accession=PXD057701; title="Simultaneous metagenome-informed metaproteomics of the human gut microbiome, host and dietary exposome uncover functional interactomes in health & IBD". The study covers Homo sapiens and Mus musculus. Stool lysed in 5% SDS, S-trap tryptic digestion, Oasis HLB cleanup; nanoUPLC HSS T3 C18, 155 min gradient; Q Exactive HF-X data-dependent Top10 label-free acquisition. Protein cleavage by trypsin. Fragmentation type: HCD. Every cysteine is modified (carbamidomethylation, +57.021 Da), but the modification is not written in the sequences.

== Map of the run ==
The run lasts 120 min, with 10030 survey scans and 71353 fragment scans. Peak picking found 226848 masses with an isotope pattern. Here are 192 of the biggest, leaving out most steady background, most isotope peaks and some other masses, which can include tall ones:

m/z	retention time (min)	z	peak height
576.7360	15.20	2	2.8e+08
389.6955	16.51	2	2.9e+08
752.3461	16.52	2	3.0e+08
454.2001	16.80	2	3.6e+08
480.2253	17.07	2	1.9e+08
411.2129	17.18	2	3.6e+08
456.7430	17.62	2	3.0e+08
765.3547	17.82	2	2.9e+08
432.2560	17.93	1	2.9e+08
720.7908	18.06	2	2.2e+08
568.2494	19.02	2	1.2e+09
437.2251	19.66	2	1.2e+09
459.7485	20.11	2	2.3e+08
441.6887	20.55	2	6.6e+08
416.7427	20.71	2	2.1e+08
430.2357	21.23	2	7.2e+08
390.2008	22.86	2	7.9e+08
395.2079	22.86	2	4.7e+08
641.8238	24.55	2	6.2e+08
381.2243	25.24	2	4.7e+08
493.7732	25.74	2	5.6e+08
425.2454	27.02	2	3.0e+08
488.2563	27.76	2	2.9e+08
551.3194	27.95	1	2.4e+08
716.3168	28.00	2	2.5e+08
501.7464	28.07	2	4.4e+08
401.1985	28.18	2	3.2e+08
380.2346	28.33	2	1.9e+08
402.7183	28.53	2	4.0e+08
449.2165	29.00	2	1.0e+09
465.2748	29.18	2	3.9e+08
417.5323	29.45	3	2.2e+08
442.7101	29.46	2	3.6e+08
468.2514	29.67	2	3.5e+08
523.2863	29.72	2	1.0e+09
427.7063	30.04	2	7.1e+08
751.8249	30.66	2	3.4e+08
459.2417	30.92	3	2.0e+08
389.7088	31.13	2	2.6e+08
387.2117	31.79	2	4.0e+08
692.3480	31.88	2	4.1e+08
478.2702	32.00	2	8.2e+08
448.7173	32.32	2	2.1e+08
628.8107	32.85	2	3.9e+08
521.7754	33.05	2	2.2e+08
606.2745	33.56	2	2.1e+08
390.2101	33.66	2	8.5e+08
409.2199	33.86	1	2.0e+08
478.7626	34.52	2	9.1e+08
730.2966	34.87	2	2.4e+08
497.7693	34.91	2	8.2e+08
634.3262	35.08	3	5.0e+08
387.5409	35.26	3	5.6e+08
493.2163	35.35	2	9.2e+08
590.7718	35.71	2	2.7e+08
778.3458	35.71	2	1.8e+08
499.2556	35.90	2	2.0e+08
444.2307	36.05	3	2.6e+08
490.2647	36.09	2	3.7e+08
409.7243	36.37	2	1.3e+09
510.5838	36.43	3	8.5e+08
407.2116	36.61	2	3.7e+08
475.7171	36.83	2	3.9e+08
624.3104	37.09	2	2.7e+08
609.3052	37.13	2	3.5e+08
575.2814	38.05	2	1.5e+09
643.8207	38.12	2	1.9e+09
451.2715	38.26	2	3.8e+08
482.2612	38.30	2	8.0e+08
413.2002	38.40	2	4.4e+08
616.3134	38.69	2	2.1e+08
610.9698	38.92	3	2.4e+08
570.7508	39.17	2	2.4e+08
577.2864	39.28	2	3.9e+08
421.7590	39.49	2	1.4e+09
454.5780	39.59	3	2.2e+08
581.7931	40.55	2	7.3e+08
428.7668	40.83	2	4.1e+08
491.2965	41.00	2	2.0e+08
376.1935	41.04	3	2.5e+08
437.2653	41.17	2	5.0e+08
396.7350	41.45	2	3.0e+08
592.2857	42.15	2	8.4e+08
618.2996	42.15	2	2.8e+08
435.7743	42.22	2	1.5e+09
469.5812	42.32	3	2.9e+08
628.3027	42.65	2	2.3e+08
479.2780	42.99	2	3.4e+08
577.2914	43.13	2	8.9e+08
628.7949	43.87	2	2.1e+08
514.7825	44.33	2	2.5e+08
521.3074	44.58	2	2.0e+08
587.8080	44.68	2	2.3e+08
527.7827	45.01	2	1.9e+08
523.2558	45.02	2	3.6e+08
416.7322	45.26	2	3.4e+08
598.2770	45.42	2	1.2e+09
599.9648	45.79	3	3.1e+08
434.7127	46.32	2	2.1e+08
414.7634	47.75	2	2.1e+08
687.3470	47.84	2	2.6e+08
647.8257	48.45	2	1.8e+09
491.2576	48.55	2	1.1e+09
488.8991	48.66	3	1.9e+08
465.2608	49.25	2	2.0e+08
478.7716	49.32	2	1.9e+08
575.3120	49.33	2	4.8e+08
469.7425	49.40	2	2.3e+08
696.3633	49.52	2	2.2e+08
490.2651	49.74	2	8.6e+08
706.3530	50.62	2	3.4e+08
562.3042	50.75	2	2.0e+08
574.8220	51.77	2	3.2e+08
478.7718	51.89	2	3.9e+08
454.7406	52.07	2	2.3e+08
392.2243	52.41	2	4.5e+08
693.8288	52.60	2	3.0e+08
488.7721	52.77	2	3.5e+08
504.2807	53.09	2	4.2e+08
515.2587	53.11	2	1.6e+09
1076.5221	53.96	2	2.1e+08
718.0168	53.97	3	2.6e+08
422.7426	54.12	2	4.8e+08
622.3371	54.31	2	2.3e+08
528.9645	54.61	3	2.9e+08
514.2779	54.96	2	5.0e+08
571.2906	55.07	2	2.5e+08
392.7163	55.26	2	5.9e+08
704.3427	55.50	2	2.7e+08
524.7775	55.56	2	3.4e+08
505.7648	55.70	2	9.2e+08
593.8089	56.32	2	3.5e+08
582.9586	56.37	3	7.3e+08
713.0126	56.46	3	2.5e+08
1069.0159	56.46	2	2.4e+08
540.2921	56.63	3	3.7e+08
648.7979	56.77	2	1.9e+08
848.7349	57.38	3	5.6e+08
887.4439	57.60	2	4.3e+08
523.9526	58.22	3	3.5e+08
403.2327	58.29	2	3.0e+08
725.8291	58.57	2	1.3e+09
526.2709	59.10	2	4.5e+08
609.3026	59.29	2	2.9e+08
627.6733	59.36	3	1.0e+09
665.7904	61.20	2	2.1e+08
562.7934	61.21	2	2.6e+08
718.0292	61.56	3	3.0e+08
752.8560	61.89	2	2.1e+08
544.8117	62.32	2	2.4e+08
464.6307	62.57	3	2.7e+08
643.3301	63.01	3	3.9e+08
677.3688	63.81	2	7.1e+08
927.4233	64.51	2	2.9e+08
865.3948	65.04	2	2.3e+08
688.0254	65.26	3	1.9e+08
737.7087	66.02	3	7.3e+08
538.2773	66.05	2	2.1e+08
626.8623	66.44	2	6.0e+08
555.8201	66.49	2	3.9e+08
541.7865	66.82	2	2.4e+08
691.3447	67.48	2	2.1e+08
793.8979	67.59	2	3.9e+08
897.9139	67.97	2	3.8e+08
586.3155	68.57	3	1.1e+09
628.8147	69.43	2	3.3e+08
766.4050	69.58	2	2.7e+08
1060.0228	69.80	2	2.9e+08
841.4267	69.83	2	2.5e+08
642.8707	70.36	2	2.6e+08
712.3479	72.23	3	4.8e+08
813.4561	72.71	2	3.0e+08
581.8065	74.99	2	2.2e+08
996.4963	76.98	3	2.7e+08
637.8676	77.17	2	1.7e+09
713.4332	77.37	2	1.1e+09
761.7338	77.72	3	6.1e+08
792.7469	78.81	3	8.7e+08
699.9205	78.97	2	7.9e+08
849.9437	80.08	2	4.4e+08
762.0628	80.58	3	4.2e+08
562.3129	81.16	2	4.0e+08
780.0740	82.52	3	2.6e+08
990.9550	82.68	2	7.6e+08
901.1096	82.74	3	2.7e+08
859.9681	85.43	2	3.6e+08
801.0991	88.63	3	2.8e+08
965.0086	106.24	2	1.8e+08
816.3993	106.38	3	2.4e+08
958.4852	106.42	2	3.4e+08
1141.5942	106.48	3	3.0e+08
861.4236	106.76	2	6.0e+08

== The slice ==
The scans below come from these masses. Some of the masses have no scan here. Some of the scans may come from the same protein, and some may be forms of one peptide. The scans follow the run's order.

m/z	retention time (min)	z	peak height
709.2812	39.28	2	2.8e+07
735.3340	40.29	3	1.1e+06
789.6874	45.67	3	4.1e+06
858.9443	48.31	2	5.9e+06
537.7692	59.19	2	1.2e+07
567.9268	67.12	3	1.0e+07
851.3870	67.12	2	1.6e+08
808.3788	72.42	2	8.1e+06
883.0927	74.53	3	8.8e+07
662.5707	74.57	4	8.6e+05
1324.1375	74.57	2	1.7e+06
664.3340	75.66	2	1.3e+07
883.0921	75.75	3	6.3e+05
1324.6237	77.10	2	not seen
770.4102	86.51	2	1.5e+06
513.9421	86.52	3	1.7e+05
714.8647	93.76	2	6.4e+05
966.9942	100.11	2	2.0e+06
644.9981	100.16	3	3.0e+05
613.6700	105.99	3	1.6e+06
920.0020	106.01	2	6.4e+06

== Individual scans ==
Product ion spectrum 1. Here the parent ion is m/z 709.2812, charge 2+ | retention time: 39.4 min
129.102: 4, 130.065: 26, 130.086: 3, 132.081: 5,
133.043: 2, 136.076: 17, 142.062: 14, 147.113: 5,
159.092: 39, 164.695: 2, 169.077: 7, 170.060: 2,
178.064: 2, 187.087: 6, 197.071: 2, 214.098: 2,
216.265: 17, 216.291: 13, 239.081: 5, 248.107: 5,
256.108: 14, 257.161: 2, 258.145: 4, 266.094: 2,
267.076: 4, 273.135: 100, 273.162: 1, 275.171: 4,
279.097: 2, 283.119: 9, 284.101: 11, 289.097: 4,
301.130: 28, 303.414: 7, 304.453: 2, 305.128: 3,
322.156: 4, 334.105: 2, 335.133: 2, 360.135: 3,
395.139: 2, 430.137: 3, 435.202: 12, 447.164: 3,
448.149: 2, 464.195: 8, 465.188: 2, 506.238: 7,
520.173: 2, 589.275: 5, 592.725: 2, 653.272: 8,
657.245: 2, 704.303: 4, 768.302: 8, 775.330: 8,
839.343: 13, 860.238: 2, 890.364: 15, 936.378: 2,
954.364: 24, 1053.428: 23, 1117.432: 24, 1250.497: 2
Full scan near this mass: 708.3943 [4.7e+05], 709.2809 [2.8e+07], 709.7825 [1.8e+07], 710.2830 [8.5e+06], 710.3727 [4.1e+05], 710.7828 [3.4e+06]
Explained peaks: 147.113 = y1 | 275.171 = y2 | 435.202 = y3 | 506.238 = y4 | 653.272 = y5 | 768.302 = y6 | 839.343 = y7 | 954.364 = y8 | 1117.432 = y9 | 301.130 = b2 | 464.195 = b3 | 129.102 = y1-H2O | 130.086 = y1-NH3 | 257.161 = y2-H2O | 258.145 = y2-NH3 | 589.275 = y5-CH4SO | 704.303 = y6-CH4SO | 890.364 = y8-CH4SO | 1053.428 = y9-CH4SO | 283.119 = b2-H2O | 284.101 = b2-NH3 | 447.164 = b3-NH3 | 273.135 = a2 | 279.097 = int. YD | 289.097 = int. CQ | 334.105 = int. ADM(+15.99) | 360.135 = int. ACQ | 133.043 = Imm-C(cam) | 136.076 = Imm-Y | 159.092 = Imm-W
Putative peptide: NWYDADM(+15.99)ACQK
Match probability: 98%

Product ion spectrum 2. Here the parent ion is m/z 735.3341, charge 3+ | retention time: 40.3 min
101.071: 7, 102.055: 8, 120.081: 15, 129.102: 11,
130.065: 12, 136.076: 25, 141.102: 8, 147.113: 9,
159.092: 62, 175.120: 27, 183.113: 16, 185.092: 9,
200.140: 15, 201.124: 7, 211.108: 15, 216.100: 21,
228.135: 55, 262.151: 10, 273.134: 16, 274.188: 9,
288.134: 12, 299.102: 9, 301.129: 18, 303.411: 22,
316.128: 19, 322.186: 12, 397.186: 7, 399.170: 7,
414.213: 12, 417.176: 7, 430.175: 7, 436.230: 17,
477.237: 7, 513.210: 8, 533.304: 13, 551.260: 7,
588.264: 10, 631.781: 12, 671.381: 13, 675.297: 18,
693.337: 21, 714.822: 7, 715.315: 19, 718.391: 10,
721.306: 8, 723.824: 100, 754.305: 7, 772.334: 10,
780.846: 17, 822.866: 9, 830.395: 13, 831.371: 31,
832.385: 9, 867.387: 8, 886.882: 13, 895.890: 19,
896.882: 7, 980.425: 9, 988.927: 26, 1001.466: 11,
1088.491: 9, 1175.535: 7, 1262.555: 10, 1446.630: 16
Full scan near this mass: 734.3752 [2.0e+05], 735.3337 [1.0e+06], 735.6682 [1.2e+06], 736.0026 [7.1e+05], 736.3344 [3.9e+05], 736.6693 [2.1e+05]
Explained peaks: 175.120 = y1 | 262.151 = y2 | 533.304 = y5 | 693.337 = y6 | 830.395 = y7 | 1001.466 = y9 | 1088.491 = y10 | 588.264 = y11++ | 1262.555 = y12 | 631.781 = y12++ | 675.297 = y13++ | 1446.630 = y14 | 723.824 = y14++ | 780.846 = y15++ | 831.371 = y16++ | 895.890 = y17++ | 988.927 = y18++ | 228.135 = b2 | 414.213 = b3 | 714.822 = y14-H2O++ | 715.315 = y14-NH3++ | 772.334 = y15-NH3++ | 886.882 = y17-H2O++ | 980.425 = y18-NH3++ | 211.108 = b2-NH3 | 397.186 = b3-NH3 | 200.140 = a2 | 183.113 = int. LS-H2O | 185.092 = int. PS | 201.124 = int. LS | 216.100 = int. TN | 273.134 = int. NW-CO | 288.134 = int. WE-CO | 301.129 = int. NW | 316.128 = int. WE | 417.176 = int. WET | 430.175 = int. NWE | 102.055 = Imm-E | 159.092 = Imm-W
Putative peptide: INWETNPSSSSGNHCGTLSR
Match probability: 99%

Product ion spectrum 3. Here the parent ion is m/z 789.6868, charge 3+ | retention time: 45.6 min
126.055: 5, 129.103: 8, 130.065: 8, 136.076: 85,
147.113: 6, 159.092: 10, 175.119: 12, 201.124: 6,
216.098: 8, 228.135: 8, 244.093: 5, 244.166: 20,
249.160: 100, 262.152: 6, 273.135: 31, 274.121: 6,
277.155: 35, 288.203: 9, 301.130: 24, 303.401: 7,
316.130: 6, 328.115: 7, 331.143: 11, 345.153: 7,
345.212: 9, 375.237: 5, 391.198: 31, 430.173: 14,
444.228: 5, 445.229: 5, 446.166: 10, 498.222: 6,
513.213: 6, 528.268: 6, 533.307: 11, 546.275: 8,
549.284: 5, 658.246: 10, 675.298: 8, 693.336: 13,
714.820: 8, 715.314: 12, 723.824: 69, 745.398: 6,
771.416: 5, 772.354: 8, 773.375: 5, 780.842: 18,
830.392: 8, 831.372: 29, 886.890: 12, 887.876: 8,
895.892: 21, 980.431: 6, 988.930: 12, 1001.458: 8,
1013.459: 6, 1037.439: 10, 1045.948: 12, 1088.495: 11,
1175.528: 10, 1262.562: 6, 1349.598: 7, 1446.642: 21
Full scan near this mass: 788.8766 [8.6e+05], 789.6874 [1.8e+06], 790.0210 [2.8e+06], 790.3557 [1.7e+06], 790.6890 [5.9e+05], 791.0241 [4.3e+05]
Against scan 2, this peptide measures about 163.06 Da heavier. Shared peaks include that scan's y12, y13++, y14, y14++, y15++, y16++, y17++ and y18++. Shifted by that mass: that scan's b2 to 391.198 (b3 here).
Explained peaks: 175.119 = y1 | 262.152 = y2 | 375.237 = y3 | 533.307 = y5 | 693.336 = y6 | 830.392 = y7 | 1001.458 = y9 | 1088.495 = y10 | 1175.528 = y11 | 1262.562 = y12 | 1349.598 = y13 | 675.298 = y13++ | 1446.642 = y14 | 723.824 = y14++ | 780.842 = y15++ | 831.372 = y16++ | 895.892 = y17++ | 988.930 = y18++ | 1045.948 = y19++ | 277.155 = b2 | 391.198 = b3 | 714.820 = y14-H2O++ | 715.314 = y14-NH3++ | 886.890 = y17-H2O++ | 980.431 = y18-NH3++ | 1037.439 = y19-NH3++ | 249.160 = a2 | 201.124 = int. LS | 216.098 = int. TN | 228.135 = int. IN | 273.135 = int. NW-CO | 301.130 = int. NW | 316.130 = int. WE | 430.173 = int. NWE | 136.076 = Imm-Y | 159.092 = Imm-W
Putative peptide: YINWETNPSSSSGNHCGTLSR
Match probability: 99%

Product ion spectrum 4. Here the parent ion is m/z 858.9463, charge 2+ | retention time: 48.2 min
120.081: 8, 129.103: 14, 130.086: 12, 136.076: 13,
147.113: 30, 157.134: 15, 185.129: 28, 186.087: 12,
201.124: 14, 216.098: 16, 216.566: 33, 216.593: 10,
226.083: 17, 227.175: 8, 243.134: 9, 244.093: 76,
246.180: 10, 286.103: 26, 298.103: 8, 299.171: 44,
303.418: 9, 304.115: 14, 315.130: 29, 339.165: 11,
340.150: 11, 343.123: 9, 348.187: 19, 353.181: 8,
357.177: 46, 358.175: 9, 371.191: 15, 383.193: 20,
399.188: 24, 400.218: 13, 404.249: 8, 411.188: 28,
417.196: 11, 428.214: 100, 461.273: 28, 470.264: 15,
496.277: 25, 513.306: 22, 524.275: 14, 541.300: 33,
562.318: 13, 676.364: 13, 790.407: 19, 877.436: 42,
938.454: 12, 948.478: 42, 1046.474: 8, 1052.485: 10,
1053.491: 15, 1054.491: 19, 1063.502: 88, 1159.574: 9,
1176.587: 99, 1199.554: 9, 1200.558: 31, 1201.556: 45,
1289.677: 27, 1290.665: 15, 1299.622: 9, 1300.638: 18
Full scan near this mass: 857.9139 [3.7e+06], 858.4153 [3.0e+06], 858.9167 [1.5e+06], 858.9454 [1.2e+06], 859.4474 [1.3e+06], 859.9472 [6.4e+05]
Explained peaks: 147.113 = y1 | 496.277 = y4 | 877.436 = y7 | 948.478 = y8 | 1063.502 = y9 | 1176.587 = y10 | 357.177 = b3 | 470.264 = b4 | 541.300 = b5 | 129.103 = y1-H2O | 130.086 = y1-NH3 | 1046.474 = y9-NH3 | 1159.574 = y10-NH3 | 339.165 = b3-H2O | 340.150 = b3-NH3 | 524.275 = b5-NH3 | 201.124 = a2 | 513.306 = a5 | 371.191 = int. ALDA | 120.081 = Imm-F | 136.076 = Imm-Y
Putative peptide: DIQLALDAAFYTTFK
Match probability: 60%
Not ruled out: DILQALDAAFYTTFK [15%]
Likely also present: ESSLVFDSQSSSISNK (2+), giving 304.115 = b3 | 348.187 = y3 | 417.196 = b4 | 461.273 = y4 | 1052.485 = y10 | 1199.554 = y11

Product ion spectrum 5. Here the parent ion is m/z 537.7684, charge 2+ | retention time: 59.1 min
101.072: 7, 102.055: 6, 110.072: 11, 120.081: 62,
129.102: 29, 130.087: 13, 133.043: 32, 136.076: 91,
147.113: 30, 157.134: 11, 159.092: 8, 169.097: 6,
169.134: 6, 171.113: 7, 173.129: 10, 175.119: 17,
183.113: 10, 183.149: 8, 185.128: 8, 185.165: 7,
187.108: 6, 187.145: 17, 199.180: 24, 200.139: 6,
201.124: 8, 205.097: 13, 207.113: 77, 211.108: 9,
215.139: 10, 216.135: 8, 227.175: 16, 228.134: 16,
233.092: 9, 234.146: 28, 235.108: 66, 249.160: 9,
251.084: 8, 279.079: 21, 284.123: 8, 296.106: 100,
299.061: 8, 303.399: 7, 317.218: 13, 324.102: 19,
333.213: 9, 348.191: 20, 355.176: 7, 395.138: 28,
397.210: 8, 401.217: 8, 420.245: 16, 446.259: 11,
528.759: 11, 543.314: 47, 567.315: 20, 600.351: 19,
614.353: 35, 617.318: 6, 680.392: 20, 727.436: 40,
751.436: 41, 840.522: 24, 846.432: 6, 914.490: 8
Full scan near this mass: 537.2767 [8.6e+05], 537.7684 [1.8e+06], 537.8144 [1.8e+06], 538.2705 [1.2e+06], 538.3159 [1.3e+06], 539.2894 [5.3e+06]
Explained peaks: 147.113 = y1 | 234.146 = y2 | 333.213 = y3 | 420.245 = y4 | 567.315 = y5 | 680.392 = y6 | 751.436 = y7 | 914.490 = y8 | 324.102 = b2 | 395.138 = b3 | 129.102 = y1-H2O | 130.087 = y1-NH3 | 216.135 = y2-H2O | 133.043 = a1 | 296.106 = a2 | 528.759 = parent-H2O++ | 157.134 = int. AL-CO | 169.097 = int. SV-H2O | 185.128 = int. AL | 187.108 = int. SV | 207.113 = int. YA-CO | 235.108 = int. YA | 348.191 = int. YAL | 120.081 = Imm-F | 136.076 = Imm-Y
Putative peptide: CYALFSVSK
Match probability: 99%

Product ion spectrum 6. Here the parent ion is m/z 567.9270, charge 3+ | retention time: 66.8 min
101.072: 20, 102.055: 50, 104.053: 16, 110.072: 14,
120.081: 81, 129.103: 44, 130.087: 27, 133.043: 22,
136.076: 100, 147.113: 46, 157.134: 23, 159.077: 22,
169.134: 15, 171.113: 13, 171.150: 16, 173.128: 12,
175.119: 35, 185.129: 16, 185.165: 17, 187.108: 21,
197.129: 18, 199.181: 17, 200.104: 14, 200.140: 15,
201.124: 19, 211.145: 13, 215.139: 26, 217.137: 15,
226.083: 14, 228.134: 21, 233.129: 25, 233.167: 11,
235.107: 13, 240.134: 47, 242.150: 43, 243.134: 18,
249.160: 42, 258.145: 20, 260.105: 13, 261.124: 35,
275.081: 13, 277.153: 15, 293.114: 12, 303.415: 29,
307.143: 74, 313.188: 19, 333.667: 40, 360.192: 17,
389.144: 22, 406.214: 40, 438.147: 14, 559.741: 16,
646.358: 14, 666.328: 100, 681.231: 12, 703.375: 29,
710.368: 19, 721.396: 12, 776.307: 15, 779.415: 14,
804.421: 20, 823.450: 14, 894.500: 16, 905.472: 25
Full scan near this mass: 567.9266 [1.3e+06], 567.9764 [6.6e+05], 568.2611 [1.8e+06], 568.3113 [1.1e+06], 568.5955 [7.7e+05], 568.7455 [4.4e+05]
Explained peaks: 147.113 = y1 | 307.143 = y2 | 406.214 = y3 | 666.328 = y5 | 333.667 = y5++ | 779.415 = y6 | 681.231 = b5 | 129.103 = y1-H2O | 130.087 = y1-NH3 | 226.083 = b2-H2O | 389.144 = b3-H2O | 776.307 = b6-H2O | 102.055 = a1 | 360.192 = int. PYV | 438.147 = int. NYC | 133.043 = Imm-C(cam) | 136.076 = Imm-Y
Putative peptide: ENYCNLELPYVCK
Match probability: 99%

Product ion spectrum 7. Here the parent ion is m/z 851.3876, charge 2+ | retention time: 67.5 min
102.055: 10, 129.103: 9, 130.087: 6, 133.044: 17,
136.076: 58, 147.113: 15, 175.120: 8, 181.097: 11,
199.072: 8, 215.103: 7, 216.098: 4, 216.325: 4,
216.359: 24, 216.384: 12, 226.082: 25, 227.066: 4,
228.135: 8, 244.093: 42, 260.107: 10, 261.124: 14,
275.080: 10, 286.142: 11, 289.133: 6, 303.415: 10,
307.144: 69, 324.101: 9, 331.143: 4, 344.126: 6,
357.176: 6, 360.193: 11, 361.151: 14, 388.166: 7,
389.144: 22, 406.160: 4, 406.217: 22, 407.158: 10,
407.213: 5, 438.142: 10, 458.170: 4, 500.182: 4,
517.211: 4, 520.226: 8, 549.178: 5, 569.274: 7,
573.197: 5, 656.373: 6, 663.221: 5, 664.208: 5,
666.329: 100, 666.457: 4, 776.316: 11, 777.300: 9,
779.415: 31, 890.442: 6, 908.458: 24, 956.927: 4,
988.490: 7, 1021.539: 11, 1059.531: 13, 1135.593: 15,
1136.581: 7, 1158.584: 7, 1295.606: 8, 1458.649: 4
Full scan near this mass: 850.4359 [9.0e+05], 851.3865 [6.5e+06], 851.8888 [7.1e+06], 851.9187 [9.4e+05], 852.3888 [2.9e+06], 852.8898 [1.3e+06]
Same neutral mass as scan 6, in a different charge state. Recurring here: scan 6's y1, y2, y3, y5 and y6.
Explained peaks: 147.113 = y1 | 307.144 = y2 | 406.217 = y3 | 569.274 = y4 | 666.329 = y5 | 779.415 = y6 | 908.458 = y7 | 1021.539 = y8 | 1135.593 = y9 | 1295.606 = y10 | 244.093 = b2 | 407.158 = b3 | 129.103 = y1-H2O | 130.087 = y1-NH3 | 289.133 = y2-H2O | 890.442 = y7-H2O | 226.082 = b2-H2O | 227.066 = b2-NH3 | 389.144 = b3-H2O | 549.178 = b4-H2O | 663.221 = b5-H2O | 664.208 = b5-NH3 | 776.316 = b6-H2O | 777.300 = b6-NH3 | 102.055 = a1 | 216.098 = a2 | 228.135 = int. NL | 260.107 = int. VC | 261.124 = int. PY | 275.080 = int. CN | 324.101 = int. YC | 357.176 = int. NLE | 360.193 = int. PYV | 388.166 = int. CNL | 438.142 = int. NYC | 517.211 = int. CNLE | 520.226 = int. PYVC | 133.044 = Imm-C(cam) | 136.076 = Imm-Y
Putative peptide: ENYCNLELPYVCK
Match probability: 99%

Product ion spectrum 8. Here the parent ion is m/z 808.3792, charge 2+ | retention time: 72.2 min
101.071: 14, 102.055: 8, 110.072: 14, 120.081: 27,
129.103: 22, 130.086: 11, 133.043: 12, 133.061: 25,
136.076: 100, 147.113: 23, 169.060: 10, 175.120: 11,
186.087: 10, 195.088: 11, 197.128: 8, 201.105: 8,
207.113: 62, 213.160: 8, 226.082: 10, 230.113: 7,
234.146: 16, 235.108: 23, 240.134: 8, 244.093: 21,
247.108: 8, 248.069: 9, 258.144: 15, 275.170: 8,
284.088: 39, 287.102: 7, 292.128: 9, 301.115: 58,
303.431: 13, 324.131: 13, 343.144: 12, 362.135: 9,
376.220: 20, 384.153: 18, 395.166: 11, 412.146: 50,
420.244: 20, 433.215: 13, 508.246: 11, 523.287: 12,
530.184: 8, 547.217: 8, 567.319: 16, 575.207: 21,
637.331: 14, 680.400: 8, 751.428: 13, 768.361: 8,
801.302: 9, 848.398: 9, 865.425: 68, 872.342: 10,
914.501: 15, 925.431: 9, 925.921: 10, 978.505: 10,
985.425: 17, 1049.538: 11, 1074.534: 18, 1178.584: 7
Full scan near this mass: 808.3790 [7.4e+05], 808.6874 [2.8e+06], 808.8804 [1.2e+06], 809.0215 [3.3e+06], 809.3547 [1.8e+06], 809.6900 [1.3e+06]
Against scan 5, this peptide measures about 541.22 Da heavier. Shared peaks include scan 5's y1, y2, y4, y5, y6, y7 and y8.
Explained peaks: 147.113 = y1 | 234.146 = y2 | 420.244 = y4 | 567.319 = y5 | 680.400 = y6 | 751.428 = y7 | 376.220 = y7++ | 914.501 = y8 | 1074.534 = y9 | 235.108 = b2 | 292.128 = b3 | 129.103 = y1-H2O | 130.086 = y1-NH3 | 207.113 = a2 | 120.081 = Imm-F | 133.043 = Imm-C(cam) | 136.076 = Imm-Y
Putative peptide: AYGSYCYALFSVSK
Match probability: 99%

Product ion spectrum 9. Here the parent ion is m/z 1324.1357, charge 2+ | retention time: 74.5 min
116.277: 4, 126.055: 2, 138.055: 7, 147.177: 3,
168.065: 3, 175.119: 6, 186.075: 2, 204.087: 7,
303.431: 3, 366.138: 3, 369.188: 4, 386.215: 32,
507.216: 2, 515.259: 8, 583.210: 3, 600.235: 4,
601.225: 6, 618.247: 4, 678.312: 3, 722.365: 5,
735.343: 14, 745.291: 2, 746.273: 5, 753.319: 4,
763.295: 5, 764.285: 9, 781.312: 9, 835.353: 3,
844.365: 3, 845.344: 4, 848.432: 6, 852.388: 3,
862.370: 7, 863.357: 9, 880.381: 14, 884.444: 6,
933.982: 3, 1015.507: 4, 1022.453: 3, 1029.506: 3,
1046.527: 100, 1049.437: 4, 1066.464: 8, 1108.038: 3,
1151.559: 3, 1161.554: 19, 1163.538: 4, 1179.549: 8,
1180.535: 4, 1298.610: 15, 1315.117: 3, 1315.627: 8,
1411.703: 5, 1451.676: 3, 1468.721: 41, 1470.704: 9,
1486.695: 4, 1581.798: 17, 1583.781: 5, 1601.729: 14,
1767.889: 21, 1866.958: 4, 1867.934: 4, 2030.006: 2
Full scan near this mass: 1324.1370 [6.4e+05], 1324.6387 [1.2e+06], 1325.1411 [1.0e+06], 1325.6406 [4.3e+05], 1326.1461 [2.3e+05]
Explained peaks: 175.119 = y1 | 386.215 = y3 | 515.259 = y4 | 678.312 = y5 | 735.343 = y6 | 848.432 = y7 | 1046.527 = y9 | 1161.554 = y10 | 1298.610 = y11 | 1411.703 = y12 | 1468.721 = y13 | 1581.798 = y14 | 1767.889 = y15 | 884.444 = y15++ | 1866.958 = y16 | 933.982 = y16++ | 2030.006 = y17 | 1015.507 = y17++ | 1108.038 = y19++ | 1151.559 = y20++ | 618.247 = b7 | 781.312 = b8 | 880.381 = b9 | 1066.464 = b10 | 1179.549 = b11 | 1486.695 = b14 | 1601.729 = b15 | 369.188 = y3-NH3 | 1029.506 = y9-NH3 | 1451.676 = y13-NH3 | 600.235 = b7-H2O | 601.225 = b7-NH3 | 763.295 = b8-H2O | 764.285 = b8-NH3 | 862.370 = b9-H2O | 863.357 = b9-NH3 | 1049.437 = b10-NH3 | 753.319 = a8 | 852.388 = a9 | 1315.117 = parent-H2O++ | 1315.627 = parent-NH3++
Putative peptide: SSGNSGQYVWIGLHDPTLGYEPNR
Match probability: 99%

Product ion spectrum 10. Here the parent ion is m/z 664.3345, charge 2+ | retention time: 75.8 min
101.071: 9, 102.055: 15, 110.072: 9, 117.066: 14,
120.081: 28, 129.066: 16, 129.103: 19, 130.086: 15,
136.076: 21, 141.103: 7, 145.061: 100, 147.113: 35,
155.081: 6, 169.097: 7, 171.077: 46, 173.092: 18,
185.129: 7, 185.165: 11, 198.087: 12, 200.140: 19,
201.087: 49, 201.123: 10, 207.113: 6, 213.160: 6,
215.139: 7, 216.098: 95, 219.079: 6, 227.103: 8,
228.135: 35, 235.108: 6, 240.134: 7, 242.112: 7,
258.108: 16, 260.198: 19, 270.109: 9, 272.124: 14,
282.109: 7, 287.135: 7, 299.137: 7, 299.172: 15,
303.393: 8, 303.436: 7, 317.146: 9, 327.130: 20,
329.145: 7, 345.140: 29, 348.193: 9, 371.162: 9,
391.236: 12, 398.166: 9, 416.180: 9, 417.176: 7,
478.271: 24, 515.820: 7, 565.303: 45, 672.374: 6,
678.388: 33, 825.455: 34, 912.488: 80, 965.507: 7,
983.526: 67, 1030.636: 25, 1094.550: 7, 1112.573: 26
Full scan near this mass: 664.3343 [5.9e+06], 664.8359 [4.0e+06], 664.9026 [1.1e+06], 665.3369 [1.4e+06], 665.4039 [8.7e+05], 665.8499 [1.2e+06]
Explained peaks: 147.113 = y1 | 260.198 = y2 | 391.236 = y3 | 478.271 = y4 | 565.303 = y5 | 678.388 = y6 | 825.455 = y7 | 912.488 = y8 | 983.526 = y9 | 1112.573 = y10 | 145.061 = b2 | 216.098 = b3 | 345.140 = b4 | 416.180 = b5 | 129.103 = y1-H2O | 130.086 = y1-NH3 | 965.507 = y9-H2O | 1094.550 = y10-H2O | 198.087 = b3-H2O | 327.130 = b4-H2O | 398.166 = b5-H2O | 117.066 = a2 | 317.146 = a4 | 101.071 = int. GA-CO | 129.066 = int. GA | 173.092 = int. AE-CO | 201.087 = int. AE | 201.123 = int. LS | 207.113 = int. SF-CO | 219.079 = int. SM | 235.108 = int. SF | 258.108 = int. GAE | 272.124 = int. AEA | 329.145 = int. GAEA | 348.193 = int. SFL | 102.055 = Imm-E | 120.081 = Imm-F
Putative peptide: SGAEASFLSSMIK
Match probability: 99%

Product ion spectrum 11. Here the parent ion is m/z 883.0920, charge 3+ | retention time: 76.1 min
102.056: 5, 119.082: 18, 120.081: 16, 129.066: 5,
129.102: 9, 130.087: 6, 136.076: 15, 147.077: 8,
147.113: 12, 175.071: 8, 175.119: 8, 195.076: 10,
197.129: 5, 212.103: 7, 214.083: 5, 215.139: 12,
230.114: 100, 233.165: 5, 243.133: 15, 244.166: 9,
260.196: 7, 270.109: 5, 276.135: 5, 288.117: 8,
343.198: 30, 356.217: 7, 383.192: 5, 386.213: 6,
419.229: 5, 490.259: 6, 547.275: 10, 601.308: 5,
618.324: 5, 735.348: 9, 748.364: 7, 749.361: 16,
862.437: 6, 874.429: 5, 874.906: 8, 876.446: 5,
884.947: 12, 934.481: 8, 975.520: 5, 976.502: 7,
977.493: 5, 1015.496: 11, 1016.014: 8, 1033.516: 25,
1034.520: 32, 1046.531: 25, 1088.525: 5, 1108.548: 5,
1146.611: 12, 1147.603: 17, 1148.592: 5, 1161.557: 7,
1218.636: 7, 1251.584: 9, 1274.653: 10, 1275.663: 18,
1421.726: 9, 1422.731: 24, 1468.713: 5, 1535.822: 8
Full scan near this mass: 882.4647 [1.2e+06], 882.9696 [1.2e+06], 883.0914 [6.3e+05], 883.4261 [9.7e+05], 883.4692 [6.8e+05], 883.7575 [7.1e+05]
Same neutral mass as scan 9, at another charge, but 2 min later. Recurring here: scan 9's y1, y3, y6, y9, y10, y13 and y17++.
Explained peaks: 175.119 = y1 | 386.213 = y3 | 735.348 = y6 | 1046.531 = y9 | 1161.557 = y10 | 1468.713 = y13 | 1015.496 = y17++ | 175.071 = b2 | 214.083 = b3-H2O | 147.077 = a2 | 102.056 = Imm-E | 136.076 = Imm-Y
Putative peptide: SSGNSGQYVWIGLHDPTLGYEPNR
Match probability: 90%

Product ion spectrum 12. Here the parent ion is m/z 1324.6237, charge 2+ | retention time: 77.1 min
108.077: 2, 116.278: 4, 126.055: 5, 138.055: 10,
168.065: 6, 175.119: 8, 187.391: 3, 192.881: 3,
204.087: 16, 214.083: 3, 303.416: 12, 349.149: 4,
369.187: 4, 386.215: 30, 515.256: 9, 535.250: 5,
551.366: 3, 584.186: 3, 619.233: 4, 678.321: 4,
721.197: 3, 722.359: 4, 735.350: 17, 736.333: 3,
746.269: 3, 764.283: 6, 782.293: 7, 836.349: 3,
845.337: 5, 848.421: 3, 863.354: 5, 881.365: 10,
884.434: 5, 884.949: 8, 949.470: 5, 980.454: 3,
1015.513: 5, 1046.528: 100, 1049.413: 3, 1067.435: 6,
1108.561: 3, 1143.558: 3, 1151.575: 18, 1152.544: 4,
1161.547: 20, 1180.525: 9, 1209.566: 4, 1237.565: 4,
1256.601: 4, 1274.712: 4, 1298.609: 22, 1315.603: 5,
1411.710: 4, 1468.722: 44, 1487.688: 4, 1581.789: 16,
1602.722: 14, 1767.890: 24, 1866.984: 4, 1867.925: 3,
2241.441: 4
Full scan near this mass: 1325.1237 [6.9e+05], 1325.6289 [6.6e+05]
Compared with scan 9, the neutral mass is about 0.98 Da heavier. Recurring here: that scan's y12, y13, y14, y15, y15++, y16, y17++ and y20++. Shifted by that mass: scan 9's b7 to 619.233, b8 to 782.293, b9 to 881.365, b10 to 1067.435, b11 to 1180.525.
Explained peaks: 175.119 = y1 | 386.215 = y3 | 515.256 = y4 | 678.321 = y5 | 735.350 = y6 | 848.421 = y7 | 949.470 = y8 | 1046.528 = y9 | 1161.547 = y10 | 1298.609 = y11 | 1411.710 = y12 | 1468.722 = y13 | 1581.789 = y14 | 1767.890 = y15 | 884.434 = y15++ | 1866.984 = y16 | 1015.513 = y17++ | 1151.575 = y20++ | 619.233 = b7 | 782.293 = b8 | 881.365 = b9 | 1067.435 = b10 | 1180.525 = b11 | 1237.565 = b12 | 1487.688 = b14 | 1602.722 = b15 | 369.187 = y3-NH3 | 1143.558 = y10-H2O | 214.083 = b3-H2O | 764.283 = b8-H2O | 863.354 = b9-H2O | 1049.413 = b10-H2O | 1315.603 = parent-H2O++ | 349.149 = int. GQY
Putative peptide: SSGN(+0.98)SGQYVWIGLHDPTLGYEPNR
Match probability: 90%
Not ruled out: SSGNSGQ(+0.98)YVWIGLHDPTLGYEPNR [5%]

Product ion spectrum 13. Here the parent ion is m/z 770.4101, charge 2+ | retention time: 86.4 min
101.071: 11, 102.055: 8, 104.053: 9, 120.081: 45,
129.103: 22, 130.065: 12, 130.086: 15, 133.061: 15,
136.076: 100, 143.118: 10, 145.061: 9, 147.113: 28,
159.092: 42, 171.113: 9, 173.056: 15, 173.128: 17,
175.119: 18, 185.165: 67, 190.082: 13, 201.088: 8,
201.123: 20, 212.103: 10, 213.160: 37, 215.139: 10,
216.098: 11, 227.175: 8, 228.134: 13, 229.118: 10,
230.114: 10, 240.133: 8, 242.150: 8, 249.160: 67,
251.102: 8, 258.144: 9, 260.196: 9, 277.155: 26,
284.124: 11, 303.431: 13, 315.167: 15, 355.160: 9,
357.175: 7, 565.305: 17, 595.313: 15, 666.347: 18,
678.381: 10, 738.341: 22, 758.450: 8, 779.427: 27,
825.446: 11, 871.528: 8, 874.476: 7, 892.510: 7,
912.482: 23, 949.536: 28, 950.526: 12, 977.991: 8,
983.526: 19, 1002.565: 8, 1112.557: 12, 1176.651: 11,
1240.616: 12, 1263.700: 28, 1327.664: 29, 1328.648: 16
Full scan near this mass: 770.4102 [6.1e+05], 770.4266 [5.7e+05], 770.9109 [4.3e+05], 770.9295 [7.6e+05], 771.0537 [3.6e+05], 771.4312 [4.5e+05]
Compared with scan 10, this peptide measures about 212.15 Da heavier. Recurring here: that scan's y1, y2, y5, y6, y7, y8, y9 and y10.
Explained peaks: 147.113 = y1 | 260.196 = y2 | 565.305 = y5 | 678.381 = y6 | 825.446 = y7 | 912.482 = y8 | 983.526 = y9 | 1112.557 = y10 | 1240.616 = y12 | 1327.664 = y13 | 213.160 = b2 | 129.103 = y1-H2O | 130.086 = y1-NH3 | 185.165 = a2 | 216.098 = int. SGA | 240.133 = int. LSG-H2O | 258.144 = int. LSG | 102.055 = Imm-E | 104.053 = Imm-M | 120.081 = Imm-F
Putative peptide: VLSGAEASFLSSMIK
Match probability: 99%

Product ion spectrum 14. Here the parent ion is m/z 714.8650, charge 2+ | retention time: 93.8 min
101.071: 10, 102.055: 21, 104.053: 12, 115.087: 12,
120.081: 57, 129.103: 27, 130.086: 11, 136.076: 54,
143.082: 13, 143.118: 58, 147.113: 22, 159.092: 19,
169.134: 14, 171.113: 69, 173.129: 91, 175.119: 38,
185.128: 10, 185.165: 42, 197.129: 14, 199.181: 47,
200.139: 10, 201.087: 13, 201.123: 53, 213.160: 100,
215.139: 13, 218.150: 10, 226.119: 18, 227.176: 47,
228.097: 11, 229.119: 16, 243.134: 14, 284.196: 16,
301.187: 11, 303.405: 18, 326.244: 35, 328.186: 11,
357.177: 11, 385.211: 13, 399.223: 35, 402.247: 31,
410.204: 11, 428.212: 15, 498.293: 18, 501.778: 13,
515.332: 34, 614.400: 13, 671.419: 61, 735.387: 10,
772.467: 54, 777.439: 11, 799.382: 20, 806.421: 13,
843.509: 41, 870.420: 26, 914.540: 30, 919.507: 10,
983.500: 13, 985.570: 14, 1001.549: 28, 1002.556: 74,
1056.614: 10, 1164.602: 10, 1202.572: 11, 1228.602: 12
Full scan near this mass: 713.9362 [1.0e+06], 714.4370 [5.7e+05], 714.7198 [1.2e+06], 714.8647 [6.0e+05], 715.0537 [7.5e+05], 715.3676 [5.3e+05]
Explained peaks: 147.113 = y1 | 218.150 = y2 | 799.382 = y7 | 870.420 = y8 | 983.500 = y9 | 1228.602 = y12 | 201.123 = b2 | 129.103 = y1-H2O | 130.086 = y1-NH3 | 200.139 = y2-H2O | 735.387 = y7-CH4SO | 806.421 = y8-CH4SO | 919.507 = y9-CH4SO | 1164.602 = y12-CH4SO | 357.177 = b4-H2O | 428.212 = b5-H2O | 173.129 = a2 | 104.053 = Imm-M | 120.081 = Imm-F
Putative peptide: SISSALAM(+15.99)VFMGAK
Match probability: 55%
Not ruled out: SISSALAMVFM(+15.99)GAK [35%]
Likely also present: AVLDVAETGTEAAAATGVIGGIR (3+), giving 171.113 = b2 | 175.119 = y1 | 284.196 = b3 | 399.223 = b4 | 402.247 = y4 | 498.293 = b5 | 515.332 = y5 | 614.400 = y6 | 671.419 = y7 | 772.467 = y8 | 843.509 = y9 | 914.540 = y10 | 1056.614 = y12

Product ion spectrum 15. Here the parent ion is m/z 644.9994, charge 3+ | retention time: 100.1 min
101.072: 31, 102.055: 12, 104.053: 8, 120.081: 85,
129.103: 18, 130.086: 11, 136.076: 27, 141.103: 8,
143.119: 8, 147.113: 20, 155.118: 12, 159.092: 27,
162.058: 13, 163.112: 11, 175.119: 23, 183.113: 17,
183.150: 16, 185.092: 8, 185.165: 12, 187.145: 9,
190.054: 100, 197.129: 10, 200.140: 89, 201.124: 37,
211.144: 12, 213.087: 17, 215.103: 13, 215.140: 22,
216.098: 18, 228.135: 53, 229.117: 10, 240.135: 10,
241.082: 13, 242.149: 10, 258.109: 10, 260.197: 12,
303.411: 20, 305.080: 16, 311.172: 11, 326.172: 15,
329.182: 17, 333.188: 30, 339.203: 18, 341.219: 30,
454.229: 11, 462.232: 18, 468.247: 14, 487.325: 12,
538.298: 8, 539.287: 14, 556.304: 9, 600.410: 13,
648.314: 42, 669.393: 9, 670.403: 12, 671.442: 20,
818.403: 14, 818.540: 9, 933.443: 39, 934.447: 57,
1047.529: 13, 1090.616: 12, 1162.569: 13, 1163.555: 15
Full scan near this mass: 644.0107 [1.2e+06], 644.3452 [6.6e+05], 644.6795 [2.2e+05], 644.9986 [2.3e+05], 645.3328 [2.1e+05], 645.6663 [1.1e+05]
Explained peaks: 147.113 = y1 | 260.197 = y2 | 187.145 = y3++ | 487.325 = y4 | 600.410 = y5 | 671.442 = y6 | 1090.616 = y10 | 190.054 = b1 | 305.080 = b2 | 129.103 = y1-H2O | 130.086 = y1-NH3 | 241.082 = b2-CH4SO | 162.058 = a1 | 326.172 = int. DPL | 339.203 = int. PLQ | 454.229 = int. DPLQ | 468.247 = int. PLQE | 539.287 = int. PLQEA | 101.072 = Imm-Q | 102.055 = Imm-E | 104.053 = Imm-M | 120.081 = Imm-F
Putative peptide: (+42.01)-M(+15.99)DPLQEANGTFALNLLK
Match probability: 99%
Likely also present: NILSQIVDIDGIWEGTR (3+), giving 175.119 = y1 | 228.135 = b2 | 333.188 = y3 | 341.219 = b3 | 462.232 = y4 | 648.314 = y5 | 669.393 = b6 | 933.443 = y8

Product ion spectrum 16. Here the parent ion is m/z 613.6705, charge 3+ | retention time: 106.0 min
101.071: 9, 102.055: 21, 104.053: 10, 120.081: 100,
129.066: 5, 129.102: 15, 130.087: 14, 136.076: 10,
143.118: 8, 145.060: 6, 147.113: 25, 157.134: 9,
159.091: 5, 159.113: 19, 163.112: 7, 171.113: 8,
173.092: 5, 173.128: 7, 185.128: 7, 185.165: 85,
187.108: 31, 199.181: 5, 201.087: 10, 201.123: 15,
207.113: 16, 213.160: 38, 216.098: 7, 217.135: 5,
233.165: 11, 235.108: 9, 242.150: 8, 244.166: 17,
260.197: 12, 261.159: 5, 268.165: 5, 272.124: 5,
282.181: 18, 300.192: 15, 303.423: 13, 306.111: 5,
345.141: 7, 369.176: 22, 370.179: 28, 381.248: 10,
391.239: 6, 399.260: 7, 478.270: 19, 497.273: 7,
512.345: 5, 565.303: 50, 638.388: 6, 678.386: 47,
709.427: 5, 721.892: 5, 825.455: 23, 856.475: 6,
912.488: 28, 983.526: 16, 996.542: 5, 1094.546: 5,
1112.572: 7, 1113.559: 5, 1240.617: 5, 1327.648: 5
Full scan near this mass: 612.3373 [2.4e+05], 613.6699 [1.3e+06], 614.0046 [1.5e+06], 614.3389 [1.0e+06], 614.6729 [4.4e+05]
Against scan 13, this peptide measures about 299.18 Da heavier. Shared peaks include that scan's y5, y6, y7, y8, y9, y10, y12 and y13. Moved by the same mass: that scan's b2 to 512.345 (b5 here).
Explained peaks: 147.113 = y1 | 260.197 = y2 | 391.239 = y3 | 478.270 = y4 | 565.303 = y5 | 678.386 = y6 | 825.455 = y7 | 912.488 = y8 | 983.526 = y9 | 1112.572 = y10 | 1240.617 = y12 | 1327.648 = y13 | 213.160 = b2 | 300.192 = b3 | 399.260 = b4 | 512.345 = b5 | 856.475 = b9 | 129.102 = y1-H2O | 130.087 = y1-NH3 | 282.181 = b3-H2O | 381.248 = b4-H2O | 638.388 = b7-H2O | 709.427 = b8-H2O | 996.542 = b11-H2O | 185.165 = a2 | 101.071 = int. GA-CO | 129.066 = int. GA | 145.060 = int. SG | 159.113 = int. VS-CO | 173.092 = int. AE-CO | 173.128 = int. LS-CO | 187.108 = int. VS | 201.087 = int. AE | 201.123 = int. LS | 207.113 = int. SF-CO | 216.098 = int. SGA | 233.165 = int. FL-CO | 235.108 = int. SF | 261.159 = int. FL | 272.124 = int. AEA | 306.111 = int. SSM | 345.141 = int. SGAE | 102.055 = Imm-E | 104.053 = Imm-M | 120.081 = Imm-F
Putative peptide: LVSVLSGAEASFLSSMIK
Match probability: 99%

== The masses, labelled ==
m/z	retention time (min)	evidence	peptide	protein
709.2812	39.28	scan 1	NWYDADM(+15.99)ACQK	Reg3g
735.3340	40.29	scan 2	INWETNPSSSSGNHCGTLSR	Reg3g
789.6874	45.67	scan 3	YINWETNPSSSSGNHCGTLSR	Reg3g
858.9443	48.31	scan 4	DIQLALDAAFYTTFK (uncertain)	-
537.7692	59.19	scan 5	CYALFSVSK	Reg3g
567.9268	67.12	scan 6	ENYCNLELPYVCK	Reg3g
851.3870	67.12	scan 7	ENYCNLELPYVCK	Reg3g
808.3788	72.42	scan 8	AYGSYCYALFSVSK	Reg3g
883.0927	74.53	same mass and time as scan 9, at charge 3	SSGNSGQYVWIGLHDPTLGYEPNR	Reg3g
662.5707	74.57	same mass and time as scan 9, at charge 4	SSGNSGQYVWIGLHDPTLGYEPNR	Reg3g
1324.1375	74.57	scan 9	SSGNSGQYVWIGLHDPTLGYEPNR	Reg3g
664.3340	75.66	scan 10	SGAEASFLSSMIK	Reg3g
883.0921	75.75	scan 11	SSGNSGQYVWIGLHDPTLGYEPNR	Reg3g
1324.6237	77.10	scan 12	SSGN(+0.98)SGQYVWIGLHDPTLGYEPNR (site uncertain)	Reg3g
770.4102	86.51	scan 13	VLSGAEASFLSSMIK	Reg3g
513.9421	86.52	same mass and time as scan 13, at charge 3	VLSGAEASFLSSMIK	Reg3g
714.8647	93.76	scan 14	SISSALAM(+15.99)VFMGAK (site uncertain)	Serpinb6 (or a close relative)
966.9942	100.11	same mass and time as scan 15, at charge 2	(+42.01)-M(+15.99)DPLQEANGTFALNLLK	Serpinb6
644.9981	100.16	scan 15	(+42.01)-M(+15.99)DPLQEANGTFALNLLK	Serpinb6
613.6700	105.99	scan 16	LVSVLSGAEASFLSSMIK	Reg3g
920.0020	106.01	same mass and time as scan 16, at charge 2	LVSVLSGAEASFLSSMIK	Reg3g

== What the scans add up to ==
- Scans 1, 2, 3, 5, 6, 7, 8, 9, 10, 11, 12, 13 and 16: 10 peptides of Regenerating islet-derived protein 3-gamma (Reg3g, O09049, Mus musculus). These scans cover residues 46-70, 76-117, 130-150 and 159-171 of its 174 residues.
- Scans 14 and 15: 2 peptides of Serpin B6 (Serpinb6, Q60854, Mus musculus). These scans cover residues 1-17 and 33-46 of its 378 residues. 1 of the peptides could also come from a close relative.